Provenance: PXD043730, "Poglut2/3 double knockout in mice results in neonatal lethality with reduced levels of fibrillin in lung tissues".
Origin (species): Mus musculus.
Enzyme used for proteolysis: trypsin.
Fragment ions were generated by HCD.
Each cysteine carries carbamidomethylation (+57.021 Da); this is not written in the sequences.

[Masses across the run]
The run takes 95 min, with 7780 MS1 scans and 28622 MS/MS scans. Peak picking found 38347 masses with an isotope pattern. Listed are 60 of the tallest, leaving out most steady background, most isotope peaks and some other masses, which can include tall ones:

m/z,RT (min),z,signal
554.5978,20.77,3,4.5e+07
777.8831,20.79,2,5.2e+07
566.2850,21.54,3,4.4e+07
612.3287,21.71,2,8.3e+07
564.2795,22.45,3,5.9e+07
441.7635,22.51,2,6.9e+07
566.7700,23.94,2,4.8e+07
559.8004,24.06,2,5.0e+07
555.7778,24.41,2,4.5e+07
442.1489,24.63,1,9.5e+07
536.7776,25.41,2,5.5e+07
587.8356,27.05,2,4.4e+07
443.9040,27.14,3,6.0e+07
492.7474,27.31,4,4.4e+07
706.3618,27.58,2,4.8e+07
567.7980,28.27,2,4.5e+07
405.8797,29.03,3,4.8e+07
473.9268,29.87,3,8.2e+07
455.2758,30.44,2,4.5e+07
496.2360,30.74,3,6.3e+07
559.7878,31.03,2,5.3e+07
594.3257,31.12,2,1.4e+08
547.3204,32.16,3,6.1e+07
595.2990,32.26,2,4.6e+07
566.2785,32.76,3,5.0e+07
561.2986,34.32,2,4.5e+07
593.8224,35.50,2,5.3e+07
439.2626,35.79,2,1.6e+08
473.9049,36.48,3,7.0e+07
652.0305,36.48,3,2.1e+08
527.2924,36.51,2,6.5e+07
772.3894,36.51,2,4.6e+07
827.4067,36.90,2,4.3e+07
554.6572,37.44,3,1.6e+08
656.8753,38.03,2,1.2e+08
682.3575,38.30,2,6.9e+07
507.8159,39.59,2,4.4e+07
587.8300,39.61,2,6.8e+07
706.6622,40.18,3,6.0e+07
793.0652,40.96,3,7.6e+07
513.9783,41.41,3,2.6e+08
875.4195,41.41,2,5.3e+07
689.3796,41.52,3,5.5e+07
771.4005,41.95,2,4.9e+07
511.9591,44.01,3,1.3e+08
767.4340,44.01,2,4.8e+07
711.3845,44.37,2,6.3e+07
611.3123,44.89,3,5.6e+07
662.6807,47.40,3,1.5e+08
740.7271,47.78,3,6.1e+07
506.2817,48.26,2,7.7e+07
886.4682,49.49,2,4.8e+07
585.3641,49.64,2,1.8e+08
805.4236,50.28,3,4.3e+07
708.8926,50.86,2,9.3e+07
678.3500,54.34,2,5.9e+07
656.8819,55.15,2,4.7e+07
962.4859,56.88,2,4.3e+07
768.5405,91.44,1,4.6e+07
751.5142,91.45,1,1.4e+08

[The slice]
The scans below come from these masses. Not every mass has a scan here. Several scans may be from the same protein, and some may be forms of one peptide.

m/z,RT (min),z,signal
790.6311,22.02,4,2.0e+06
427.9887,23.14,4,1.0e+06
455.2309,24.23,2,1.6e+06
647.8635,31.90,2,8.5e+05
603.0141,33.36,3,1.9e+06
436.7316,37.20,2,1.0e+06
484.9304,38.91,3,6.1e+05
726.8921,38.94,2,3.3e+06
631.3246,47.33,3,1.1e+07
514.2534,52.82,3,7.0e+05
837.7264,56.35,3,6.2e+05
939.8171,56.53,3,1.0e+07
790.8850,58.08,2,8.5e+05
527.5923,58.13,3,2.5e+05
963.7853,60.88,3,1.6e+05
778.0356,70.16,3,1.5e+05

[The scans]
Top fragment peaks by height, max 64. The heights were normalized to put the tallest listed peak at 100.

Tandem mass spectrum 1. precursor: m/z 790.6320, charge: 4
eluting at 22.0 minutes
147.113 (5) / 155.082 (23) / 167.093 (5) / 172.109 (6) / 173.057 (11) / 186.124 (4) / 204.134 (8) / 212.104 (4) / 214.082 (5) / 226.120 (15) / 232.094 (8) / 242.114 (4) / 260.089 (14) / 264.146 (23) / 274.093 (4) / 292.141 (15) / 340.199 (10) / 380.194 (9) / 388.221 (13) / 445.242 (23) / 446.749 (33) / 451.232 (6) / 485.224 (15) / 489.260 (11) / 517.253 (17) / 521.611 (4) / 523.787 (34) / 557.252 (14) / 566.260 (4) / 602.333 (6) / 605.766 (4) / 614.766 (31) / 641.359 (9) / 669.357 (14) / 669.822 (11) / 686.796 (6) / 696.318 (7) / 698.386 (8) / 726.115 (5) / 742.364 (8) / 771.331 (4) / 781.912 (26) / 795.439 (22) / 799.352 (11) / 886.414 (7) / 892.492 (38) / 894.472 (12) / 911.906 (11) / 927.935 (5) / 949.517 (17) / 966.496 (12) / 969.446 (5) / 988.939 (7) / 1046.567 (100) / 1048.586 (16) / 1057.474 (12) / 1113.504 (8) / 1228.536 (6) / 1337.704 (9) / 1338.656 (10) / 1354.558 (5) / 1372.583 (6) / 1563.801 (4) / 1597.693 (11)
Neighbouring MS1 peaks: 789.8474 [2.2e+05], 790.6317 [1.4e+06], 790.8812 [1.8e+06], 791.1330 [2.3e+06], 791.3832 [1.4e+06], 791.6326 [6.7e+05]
Candidates: unassigned

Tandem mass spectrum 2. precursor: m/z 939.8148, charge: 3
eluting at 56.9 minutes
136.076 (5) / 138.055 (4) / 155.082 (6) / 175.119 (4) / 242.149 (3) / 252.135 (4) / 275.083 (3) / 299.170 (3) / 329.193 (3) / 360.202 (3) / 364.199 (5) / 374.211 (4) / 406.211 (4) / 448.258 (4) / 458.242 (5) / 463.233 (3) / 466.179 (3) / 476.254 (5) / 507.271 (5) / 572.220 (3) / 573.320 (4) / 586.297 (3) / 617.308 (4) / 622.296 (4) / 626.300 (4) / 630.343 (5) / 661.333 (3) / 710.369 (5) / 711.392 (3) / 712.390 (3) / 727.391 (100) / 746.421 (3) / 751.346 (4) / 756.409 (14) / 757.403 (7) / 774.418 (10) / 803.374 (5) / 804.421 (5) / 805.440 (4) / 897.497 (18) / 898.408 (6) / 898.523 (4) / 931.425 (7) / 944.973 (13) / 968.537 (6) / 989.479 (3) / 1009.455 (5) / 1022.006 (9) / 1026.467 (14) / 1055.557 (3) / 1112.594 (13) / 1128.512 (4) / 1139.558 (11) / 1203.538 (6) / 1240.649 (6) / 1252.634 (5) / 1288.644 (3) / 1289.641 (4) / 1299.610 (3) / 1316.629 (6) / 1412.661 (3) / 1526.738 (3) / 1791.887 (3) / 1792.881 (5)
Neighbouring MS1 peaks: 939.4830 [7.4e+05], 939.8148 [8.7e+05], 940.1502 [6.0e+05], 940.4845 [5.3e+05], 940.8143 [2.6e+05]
Candidates: none found
Some peaks fit a peptide that may have been co-isolated: GFTGLQGLPGPPGPNGEQGSAGIPGPFGPR (3+, m/z 939.48): 175.119 (y(1)), 329.193 (y(3)), 661.333 (b(7)), 727.391 (y(7)), 774.418 (b(8)), 897.497 (y(9)), 968.537 (y(10)), 1055.557 (y(11)), 1240.649 (y(13)), 1791.887 (y(19))

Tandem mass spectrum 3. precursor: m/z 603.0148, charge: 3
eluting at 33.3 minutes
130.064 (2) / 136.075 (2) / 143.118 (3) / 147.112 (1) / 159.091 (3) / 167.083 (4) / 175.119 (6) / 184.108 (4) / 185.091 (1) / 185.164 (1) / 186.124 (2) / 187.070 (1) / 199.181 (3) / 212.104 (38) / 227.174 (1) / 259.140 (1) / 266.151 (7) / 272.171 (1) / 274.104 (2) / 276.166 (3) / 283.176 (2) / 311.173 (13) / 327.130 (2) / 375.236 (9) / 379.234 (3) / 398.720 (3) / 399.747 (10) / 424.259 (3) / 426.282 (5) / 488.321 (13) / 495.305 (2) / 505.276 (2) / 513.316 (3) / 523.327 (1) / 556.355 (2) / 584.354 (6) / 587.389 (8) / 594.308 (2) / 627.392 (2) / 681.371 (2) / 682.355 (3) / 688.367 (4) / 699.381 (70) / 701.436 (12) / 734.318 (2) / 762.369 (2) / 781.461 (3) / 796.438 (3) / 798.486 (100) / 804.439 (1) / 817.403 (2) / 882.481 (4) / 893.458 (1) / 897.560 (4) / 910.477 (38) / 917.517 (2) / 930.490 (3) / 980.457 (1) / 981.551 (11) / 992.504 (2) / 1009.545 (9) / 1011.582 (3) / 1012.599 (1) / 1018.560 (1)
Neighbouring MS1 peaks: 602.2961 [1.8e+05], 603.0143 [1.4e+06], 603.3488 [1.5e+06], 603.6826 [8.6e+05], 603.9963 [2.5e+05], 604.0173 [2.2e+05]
Candidates:
1. RVAVSADPNVPNVIVTR (99%)
Marked peaks: 798.486 (y(7)), 699.381 (b(7)), 910.477 (b(9)), 212.104 (PN internal), 488.321 (y(4)), 311.173 (PNV internal), 701.436 (y(6)), 981.551 (a(10)), 399.747 (y(7)++), 1009.545 (b(10)), 375.236 (y(3)), 587.389 (y(5)), 175.119 (y(1)), 584.354 (b(6)), 426.282 (b(4)), 882.481 (a(9)), 184.108 (PN-CO internal), 897.560 (y(8)), 276.166 (y(2)), 781.461 (y(7)-NH3), 424.259 (PNVI internal), 398.720 (b(8)++), 682.355 (b(7)-NH3), 796.438 (b(8)), 513.316 (b(5)), 681.371 (b(7)-H2O), 274.104 (SAD internal), 505.276 (b(10)++), 327.130 (DPN internal), 556.355 (a(6)), 495.305 (b(5)-H2O), 893.458 (b(9)-NH3), 523.327 (PNVIV internal), 187.070 (AD internal), 259.140 (y(2)-NH3)

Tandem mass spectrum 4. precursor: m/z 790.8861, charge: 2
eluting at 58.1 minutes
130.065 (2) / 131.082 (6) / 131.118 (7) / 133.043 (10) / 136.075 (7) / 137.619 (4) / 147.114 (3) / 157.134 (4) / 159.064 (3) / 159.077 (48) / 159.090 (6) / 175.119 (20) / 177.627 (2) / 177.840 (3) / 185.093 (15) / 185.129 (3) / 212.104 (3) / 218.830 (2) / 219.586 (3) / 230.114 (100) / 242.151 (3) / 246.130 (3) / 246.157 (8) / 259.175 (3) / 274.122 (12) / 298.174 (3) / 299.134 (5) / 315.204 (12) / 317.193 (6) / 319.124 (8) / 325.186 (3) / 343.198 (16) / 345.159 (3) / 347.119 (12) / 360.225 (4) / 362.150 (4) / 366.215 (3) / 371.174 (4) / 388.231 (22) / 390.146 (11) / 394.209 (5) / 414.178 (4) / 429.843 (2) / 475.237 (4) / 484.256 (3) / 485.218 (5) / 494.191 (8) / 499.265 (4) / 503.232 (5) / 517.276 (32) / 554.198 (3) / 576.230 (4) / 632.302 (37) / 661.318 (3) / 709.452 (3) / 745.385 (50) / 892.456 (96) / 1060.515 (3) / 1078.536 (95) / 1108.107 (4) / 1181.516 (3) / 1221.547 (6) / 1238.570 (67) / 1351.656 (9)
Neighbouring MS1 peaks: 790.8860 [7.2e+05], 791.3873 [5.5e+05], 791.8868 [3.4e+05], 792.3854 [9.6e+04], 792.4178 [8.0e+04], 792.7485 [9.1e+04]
Candidates:
1. TGALCWFLDEAAAR (99%)
Marked peaks: 230.114 (b(3)), 892.456 (y(8)), 1078.536 (y(9)), 1238.570 (y(10)), 745.385 (y(7)), 159.077 (b(2)), 632.302 (y(6)), 517.276 (y(5)), 388.231 (y(4)), 175.119 (y(1)), 343.198 (b(4)), 274.122 (LC internal), 315.204 (a(4)), 347.119 (CW internal), 133.043 (imm. C(cam)), 1351.656 (y(11)), 246.157 (y(2)), 494.191 (CWF internal), 319.124 (CW-CO internal), 131.082 (a(2)), 1221.547 (y(10)-NH3), 159.090 (imm. W), 317.193 (y(3)), 503.232 (b(5)), 485.218 (b(5)-H2O), 157.134 (AL-CO internal), 475.237 (a(5)), 499.265 (y(5)-H2O), 345.159 (ALC internal), 246.130 (LC-CO internal), 185.129 (AL internal), 325.186 (b(4)-H2O), 212.104 (b(3)-H2O), 242.151 (GAL internal)

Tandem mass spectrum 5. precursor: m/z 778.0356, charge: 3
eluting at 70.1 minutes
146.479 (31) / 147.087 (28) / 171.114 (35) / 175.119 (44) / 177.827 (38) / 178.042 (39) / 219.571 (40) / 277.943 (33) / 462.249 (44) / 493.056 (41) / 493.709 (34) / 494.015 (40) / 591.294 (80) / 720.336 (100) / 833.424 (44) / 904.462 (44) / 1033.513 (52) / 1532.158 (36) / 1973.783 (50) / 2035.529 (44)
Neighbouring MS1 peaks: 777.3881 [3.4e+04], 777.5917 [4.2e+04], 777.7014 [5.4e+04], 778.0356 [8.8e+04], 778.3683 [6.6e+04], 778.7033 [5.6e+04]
Candidates: no peptide assigned

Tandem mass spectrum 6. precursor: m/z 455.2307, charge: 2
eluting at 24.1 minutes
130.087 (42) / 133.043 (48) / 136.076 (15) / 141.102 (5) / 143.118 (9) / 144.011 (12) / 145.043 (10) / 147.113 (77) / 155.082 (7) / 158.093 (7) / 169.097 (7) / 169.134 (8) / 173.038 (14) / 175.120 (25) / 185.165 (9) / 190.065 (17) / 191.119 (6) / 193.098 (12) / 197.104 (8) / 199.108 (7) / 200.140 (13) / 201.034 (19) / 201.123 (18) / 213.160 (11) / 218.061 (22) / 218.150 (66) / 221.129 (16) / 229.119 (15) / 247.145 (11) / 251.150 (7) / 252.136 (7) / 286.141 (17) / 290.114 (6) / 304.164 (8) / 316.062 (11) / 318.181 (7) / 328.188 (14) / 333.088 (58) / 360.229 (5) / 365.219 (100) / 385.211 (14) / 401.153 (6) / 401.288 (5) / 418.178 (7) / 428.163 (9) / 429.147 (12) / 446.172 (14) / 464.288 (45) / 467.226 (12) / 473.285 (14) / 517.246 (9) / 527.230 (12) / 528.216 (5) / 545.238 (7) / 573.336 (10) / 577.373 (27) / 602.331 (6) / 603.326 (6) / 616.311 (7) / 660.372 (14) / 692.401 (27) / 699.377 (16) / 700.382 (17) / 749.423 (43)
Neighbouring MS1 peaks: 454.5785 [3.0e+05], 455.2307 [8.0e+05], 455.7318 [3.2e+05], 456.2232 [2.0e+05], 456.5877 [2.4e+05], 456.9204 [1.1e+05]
Candidates:
1. CGDLVFAK (99%)
Marked peaks: 365.219 (y(3)), 147.113 (y(1)), 218.150 (y(2)), 333.088 (b(3)), 133.043 (a(1)), 464.288 (y(4)), 749.423 (y(7)), 130.087 (y(1)-NH3), 692.401 (y(6)), 577.373 (y(5)), 218.061 (b(2)), 201.123 (y(2)-NH3), 286.141 (GDL internal), 190.065 (a(2)), 229.119 (DL internal), 328.188 (DLV internal), 385.211 (GDLV internal), 446.172 (b(4)), 200.140 (y(2)-H2O), 527.230 (b(5)-H2O), 213.160 (LV internal), 247.145 (VF internal), 185.165 (LV-CO internal), 428.163 (b(4)-H2O), 517.246 (a(5)), 545.238 (b(5)), 418.178 (a(4)), 318.181 (VFA internal), 360.229 (LVF internal)

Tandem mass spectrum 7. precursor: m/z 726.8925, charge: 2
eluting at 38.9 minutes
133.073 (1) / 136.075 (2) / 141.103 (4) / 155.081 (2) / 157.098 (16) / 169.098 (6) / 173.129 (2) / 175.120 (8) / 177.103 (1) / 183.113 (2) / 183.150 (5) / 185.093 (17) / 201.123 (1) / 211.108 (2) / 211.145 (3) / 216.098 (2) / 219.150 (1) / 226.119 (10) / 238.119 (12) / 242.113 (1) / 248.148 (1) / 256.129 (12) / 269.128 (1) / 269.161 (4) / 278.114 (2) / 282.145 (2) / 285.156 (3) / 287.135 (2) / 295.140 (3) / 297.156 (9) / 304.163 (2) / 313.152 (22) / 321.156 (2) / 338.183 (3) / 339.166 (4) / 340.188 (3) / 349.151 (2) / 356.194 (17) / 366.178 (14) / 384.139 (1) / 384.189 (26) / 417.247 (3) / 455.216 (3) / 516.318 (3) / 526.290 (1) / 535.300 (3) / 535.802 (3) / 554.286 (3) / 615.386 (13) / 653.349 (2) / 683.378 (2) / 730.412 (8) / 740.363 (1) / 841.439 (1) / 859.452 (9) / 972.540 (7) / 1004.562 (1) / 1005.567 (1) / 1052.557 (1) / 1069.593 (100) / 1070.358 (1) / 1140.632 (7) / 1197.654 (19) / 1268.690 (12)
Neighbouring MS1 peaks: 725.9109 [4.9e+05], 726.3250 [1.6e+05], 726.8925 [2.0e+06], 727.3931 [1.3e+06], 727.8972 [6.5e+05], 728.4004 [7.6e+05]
Candidates:
1. SPAGAPLEDVVIER (99%)
Marked peaks: 1069.593 (y(9)), 384.189 (b(5)), 313.152 (b(4)), 1197.654 (y(11)), 356.194 (a(5)), 185.093 (b(2)), 157.098 (a(2)), 366.178 (b(5)-H2O), 615.386 (y(5)), 238.119 (b(3)-H2O), 256.129 (b(3)), 1268.690 (y(12)), 226.119 (PAG internal), 859.452 (y(7)), 297.156 (PAGA internal), 175.120 (y(1)), 730.412 (y(6)), 1140.632 (y(10)), 972.540 (y(8)), 169.098 (PA internal), 183.150 (PL-CO internal), 141.103 (PA-CO internal), 417.247 (y(3)), 295.140 (b(4)-H2O), 516.318 (y(4)), 340.188 (PLE internal), 554.286 (PLEDV internal), 535.802 (y(9)++ 13C), 455.216 (PLED internal), 211.145 (PL internal), 535.300 (y(9)++), 285.156 (a(4)), 304.163 (y(2)), 653.349 (PLEDVV internal), 287.135 (y(2)-NH3), 683.378 (y(13)++), 1052.557 (y(9)-NH3), 526.290 (y(9)-H2O++), 841.439 (y(7)-H2O)

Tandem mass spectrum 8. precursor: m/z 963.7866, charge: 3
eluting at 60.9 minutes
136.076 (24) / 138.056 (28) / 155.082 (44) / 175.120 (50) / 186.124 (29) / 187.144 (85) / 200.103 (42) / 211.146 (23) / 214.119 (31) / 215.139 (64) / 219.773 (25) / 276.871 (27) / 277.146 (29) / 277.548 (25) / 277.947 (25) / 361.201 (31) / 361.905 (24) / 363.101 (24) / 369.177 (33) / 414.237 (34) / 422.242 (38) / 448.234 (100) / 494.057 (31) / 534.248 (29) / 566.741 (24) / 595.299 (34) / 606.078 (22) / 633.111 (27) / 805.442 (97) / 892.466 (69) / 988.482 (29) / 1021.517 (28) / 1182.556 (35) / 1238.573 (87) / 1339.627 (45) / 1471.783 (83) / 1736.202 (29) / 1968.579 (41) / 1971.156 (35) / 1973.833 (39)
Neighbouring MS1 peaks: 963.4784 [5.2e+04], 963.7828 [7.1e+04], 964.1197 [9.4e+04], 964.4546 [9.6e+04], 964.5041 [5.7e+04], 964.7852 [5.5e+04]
Candidates:
1. TIAQIGDSMALTCSTTGCESPLFSWR (90%)
Marked peaks: 448.234 (y(3)), 805.442 (y(6)), 1238.573 (y(10)), 187.144 (a(2)), 892.466 (y(7)), 215.139 (b(2)), 175.120 (y(1)), 1339.627 (y(11)), 200.103 (AQ internal), 414.237 (b(4)), 595.299 (y(4)), 361.201 (y(2)), 988.482 (b(10)), 1021.517 (y(8)), 211.146 (PL internal)

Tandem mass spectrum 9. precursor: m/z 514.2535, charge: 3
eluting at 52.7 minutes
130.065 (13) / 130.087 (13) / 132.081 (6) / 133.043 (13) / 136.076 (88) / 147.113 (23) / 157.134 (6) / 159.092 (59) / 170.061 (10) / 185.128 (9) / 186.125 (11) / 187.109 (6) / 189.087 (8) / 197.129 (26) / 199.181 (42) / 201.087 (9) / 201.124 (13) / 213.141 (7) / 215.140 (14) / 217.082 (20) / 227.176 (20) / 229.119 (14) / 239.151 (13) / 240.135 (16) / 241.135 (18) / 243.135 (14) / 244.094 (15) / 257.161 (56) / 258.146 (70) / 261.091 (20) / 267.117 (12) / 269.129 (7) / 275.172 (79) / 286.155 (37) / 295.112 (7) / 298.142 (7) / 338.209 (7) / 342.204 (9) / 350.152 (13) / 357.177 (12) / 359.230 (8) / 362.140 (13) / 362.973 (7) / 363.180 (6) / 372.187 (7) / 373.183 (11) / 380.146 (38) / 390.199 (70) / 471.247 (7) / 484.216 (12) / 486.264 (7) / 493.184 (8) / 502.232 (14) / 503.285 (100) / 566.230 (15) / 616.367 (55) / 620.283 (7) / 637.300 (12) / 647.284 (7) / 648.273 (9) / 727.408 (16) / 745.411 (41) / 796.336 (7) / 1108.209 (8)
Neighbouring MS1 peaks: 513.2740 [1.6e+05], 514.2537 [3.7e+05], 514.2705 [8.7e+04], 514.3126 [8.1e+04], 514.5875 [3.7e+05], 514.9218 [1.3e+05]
Candidates:
1. WVSEYMEILDQK (99%)
Marked peaks: 503.285 (y(4)), 136.076 (imm. Y), 275.172 (y(2)), 390.199 (y(3)), 258.146 (y(2)-NH3), 159.092 (imm. W), 257.161 (y(2)-H2O), 616.367 (y(5)), 199.181 (IL-CO internal), 745.411 (y(6)), 380.146 (SEY internal), 286.155 (b(2)), 147.113 (y(1)), 261.091 (ME internal), 217.082 (SE internal), 227.176 (IL internal), 244.094 (DQ internal), 243.135 (EI internal), 229.119 (LD internal), 502.232 (b(4)), 215.140 (EI-CO internal), 130.087 (y(1)-NH3), 201.124 (LD-CO internal), 357.177 (LDQ internal), 267.117 (YM-CO internal), 484.216 (b(4)-H2O), 342.204 (ILD internal), 189.087 (SE-CO internal), 295.112 (YM internal), 471.247 (EILD internal), 372.187 (y(3)-H2O), 796.336 (b(6)), 647.284 (b(5)-H2O), 187.109 (VS internal)

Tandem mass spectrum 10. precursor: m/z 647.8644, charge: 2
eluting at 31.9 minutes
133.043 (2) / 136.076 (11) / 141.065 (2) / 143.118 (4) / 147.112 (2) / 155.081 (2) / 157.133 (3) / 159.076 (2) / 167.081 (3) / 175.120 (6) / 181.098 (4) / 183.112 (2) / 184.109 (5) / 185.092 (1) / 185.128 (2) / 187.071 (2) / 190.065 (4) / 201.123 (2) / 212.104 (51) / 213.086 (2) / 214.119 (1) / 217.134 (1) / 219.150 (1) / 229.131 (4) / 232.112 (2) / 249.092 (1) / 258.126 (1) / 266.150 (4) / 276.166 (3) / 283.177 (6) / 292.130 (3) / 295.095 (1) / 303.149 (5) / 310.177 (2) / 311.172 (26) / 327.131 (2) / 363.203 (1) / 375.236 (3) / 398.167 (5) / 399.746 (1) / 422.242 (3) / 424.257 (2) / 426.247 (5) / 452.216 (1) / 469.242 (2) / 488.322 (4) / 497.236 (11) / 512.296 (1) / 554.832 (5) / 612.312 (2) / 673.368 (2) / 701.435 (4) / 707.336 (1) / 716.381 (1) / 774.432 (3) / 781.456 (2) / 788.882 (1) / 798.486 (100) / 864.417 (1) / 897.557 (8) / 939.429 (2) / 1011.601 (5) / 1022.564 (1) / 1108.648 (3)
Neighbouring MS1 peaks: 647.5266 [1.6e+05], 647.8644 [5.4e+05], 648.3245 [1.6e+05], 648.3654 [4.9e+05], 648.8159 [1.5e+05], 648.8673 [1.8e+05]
Against scan 3, this peptide measures about 512.31 Da lighter. The peaks in common include scan 3's y(1), y(2), y(3), y(4), y(6), y(7), y(7)++ and y(8). Moved by the same mass: that scan's b(7) to 187.071 (b(2) here), b(9) to 398.167 (b(4) here), b(10) to 497.236 (b(5) here).
Candidates:
1. ADPNVPNVIVTR (99%)
Marked peaks: 798.486 (y(7)), 212.104 (PN internal), 311.172 (PNV internal), 497.236 (b(5)), 897.557 (y(8)), 175.120 (y(1)), 398.167 (b(4)), 1011.601 (y(9)), 184.109 (PN-CO internal), 554.832 (y(10)++), 488.322 (y(4)), 701.435 (y(6)), 375.236 (y(3)), 276.166 (y(2)), 1108.648 (y(10)), 781.456 (y(7)-NH3), 327.131 (DPN internal), 183.112 (VT-H2O internal), 159.076 (a(2)), 201.123 (VT internal), 424.257 (PNVI internal), 187.071 (b(2)), 469.242 (a(5)), 213.086 (DP internal), 399.746 (y(7)++), 185.092 (DP-CO internal), 214.119 (NV internal)

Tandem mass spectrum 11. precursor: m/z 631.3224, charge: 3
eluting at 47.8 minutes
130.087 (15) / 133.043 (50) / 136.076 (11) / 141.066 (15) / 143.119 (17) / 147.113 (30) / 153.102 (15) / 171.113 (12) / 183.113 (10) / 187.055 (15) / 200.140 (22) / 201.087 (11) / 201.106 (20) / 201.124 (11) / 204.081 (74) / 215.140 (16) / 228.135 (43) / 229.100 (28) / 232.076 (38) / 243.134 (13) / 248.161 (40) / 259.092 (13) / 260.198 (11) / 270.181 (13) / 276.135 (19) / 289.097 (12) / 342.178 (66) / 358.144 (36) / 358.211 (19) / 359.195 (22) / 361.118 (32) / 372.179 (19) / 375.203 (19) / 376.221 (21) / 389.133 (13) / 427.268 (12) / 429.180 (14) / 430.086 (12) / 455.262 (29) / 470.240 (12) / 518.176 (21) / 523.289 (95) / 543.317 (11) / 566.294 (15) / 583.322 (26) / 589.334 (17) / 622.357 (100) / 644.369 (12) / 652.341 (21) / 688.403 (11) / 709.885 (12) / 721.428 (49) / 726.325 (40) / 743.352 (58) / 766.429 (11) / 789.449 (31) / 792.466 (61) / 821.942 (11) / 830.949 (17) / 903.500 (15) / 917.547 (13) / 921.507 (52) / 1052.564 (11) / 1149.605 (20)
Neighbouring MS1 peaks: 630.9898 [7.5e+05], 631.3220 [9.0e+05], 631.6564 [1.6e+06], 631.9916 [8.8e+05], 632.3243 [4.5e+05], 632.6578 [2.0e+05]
Candidates:
1. INNIQCPMEAVVFQTK (99%)
Marked peaks: 622.357 (y(5)), 523.289 (y(4)), 342.178 (b(3)), 792.466 (y(7)), 743.352 (b(6)), 921.507 (y(8)), 133.043 (imm. C(cam)), 721.428 (y(6)), 228.135 (b(2)), 726.325 (b(6)-NH3), 248.161 (y(2)), 358.144 (PME internal), 147.113 (y(1)), 455.262 (b(4)), 229.100 (PM internal), 583.322 (b(5)), 200.140 (a(2)), 359.195 (y(3)-NH3), 518.176 (CPME internal), 376.221 (y(3)), 1149.605 (y(10)), 201.106 (PM-CO internal), 358.211 (y(3)-H2O), 375.203 (VFQ internal), 276.135 (FQ internal), 143.119 (AV-CO internal), 566.294 (b(5)-NH3), 903.500 (y(8)-H2O), 130.087 (y(1)-NH3), 429.180 (PMEA internal), 270.181 (AVV internal), 389.133 (CPM internal), 171.113 (AV internal), 289.097 (QC internal), 427.268 (a(4)), 470.240 (NNIQ internal), 201.087 (EA internal)
Probable co-eluting peptide: CAELEEELKTVTNNLK (3+, m/z 630.99): 232.076 (b(2)), 260.198 (y(2)), 361.118 (b(3)), 589.334 (y(5)), 688.403 (y(6)), 789.449 (y(7)), 917.547 (y(8))

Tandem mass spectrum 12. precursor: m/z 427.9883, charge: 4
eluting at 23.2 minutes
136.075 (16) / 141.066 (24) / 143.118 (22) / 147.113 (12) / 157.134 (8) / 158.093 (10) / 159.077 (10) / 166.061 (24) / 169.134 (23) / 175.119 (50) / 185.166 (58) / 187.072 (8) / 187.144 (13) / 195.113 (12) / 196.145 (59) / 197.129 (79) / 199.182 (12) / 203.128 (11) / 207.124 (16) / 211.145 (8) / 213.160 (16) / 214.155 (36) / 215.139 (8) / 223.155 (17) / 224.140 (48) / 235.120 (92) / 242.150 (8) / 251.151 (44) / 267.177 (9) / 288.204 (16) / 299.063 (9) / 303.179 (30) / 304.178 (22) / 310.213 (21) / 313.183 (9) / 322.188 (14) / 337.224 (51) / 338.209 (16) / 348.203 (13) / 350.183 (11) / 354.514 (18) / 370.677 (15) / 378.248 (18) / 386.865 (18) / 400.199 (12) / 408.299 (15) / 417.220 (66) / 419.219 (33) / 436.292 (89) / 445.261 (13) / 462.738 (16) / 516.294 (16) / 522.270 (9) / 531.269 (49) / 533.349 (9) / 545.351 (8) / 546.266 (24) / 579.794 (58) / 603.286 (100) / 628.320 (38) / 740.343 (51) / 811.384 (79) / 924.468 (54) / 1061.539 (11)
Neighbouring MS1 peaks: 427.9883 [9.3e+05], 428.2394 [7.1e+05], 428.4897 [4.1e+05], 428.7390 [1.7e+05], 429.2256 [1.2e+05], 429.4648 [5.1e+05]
Candidates:
1. QLIVPPHLAHGENGAR (99%)
Marked peaks: 603.286 (y(6)), 235.120 (PH internal), 436.292 (b(4)-H2O), 197.129 (VP internal), 811.384 (y(8)), 417.220 (y(4)), 185.166 (IV-CO internal), 579.794 (y(11)++), 924.468 (y(9)), 337.224 (b(3)-H2O), 740.343 (y(7)), 175.119 (y(1)), 531.269 (y(10)++), 224.140 (b(2)-H2O), 251.151 (HL internal), 628.320 (y(12)++), 214.155 (a(2)), 419.219 (y(12)+++), 303.179 (y(3)), 546.266 (y(5)), 169.134 (VP-CO internal), 310.213 (IVP internal), 354.514 (y(10)+++), 386.865 (y(11)+++), 223.155 (HL-CO internal), 516.294 (PPHLA internal), 338.209 (b(3)-NH3), 213.160 (IV internal), 207.124 (PH-CO internal), 462.738 (y(9)++), 370.677 (y(7)++), 322.188 (HLA internal), 445.261 (PPHL internal), 348.203 (PHL internal), 400.199 (y(4)-NH3), 195.113 (PP internal), 159.077 (GE-CO internal), 158.093 (y(1)-NH3), 533.349 (b(5)-H2O), 242.150 (b(2)), 187.072 (GE internal)

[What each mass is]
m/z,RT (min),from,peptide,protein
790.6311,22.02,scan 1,unknown,-
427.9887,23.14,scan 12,QLIVPPHLAHGENGAR,Fkbp10
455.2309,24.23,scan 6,CGDLVFAK,Hdgf
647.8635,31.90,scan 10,ADPNVPNVIVTR,Arhgdia
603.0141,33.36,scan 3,RVAVSADPNVPNVIVTR,Arhgdia
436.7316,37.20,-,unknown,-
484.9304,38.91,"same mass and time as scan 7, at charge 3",SPAGAPLEDVVIER,Fkbp10
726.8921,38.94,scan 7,SPAGAPLEDVVIER,Fkbp10
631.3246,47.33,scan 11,INNIQCPMEAVVFQTK,Ccl8
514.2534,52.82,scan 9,WVSEYMEILDQK,Ccl8
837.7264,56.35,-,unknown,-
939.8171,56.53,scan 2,unknown,-
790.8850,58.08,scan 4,TGALCWFLDEAAAR,Pgls
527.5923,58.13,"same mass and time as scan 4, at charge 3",TGALCWFLDEAAAR,Pgls
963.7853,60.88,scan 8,TIAQIGDSMALTCSTTGCESPLFSWR,Vcam1
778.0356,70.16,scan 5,unknown,-

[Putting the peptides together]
- Scans 3 and 10: 2 peptides of Rho GDP-dissociation inhibitor 1 (Arhgdia, Q99PT1). These scans cover residues 58-74 of its 204 residues.
- Scans 7 and 12: 2 peptides of Peptidyl-prolyl cis-trans isomerase FKBP10 (Fkbp10, Q61576). These scans cover residues 34-47 and 452-467 of its 581 residues.
- Scans 9 and 11: 2 peptides of C-C motif chemokine 8 (Ccl8, Q9Z121). These scans cover residues 52-67 and 80-91 of its 97 residues.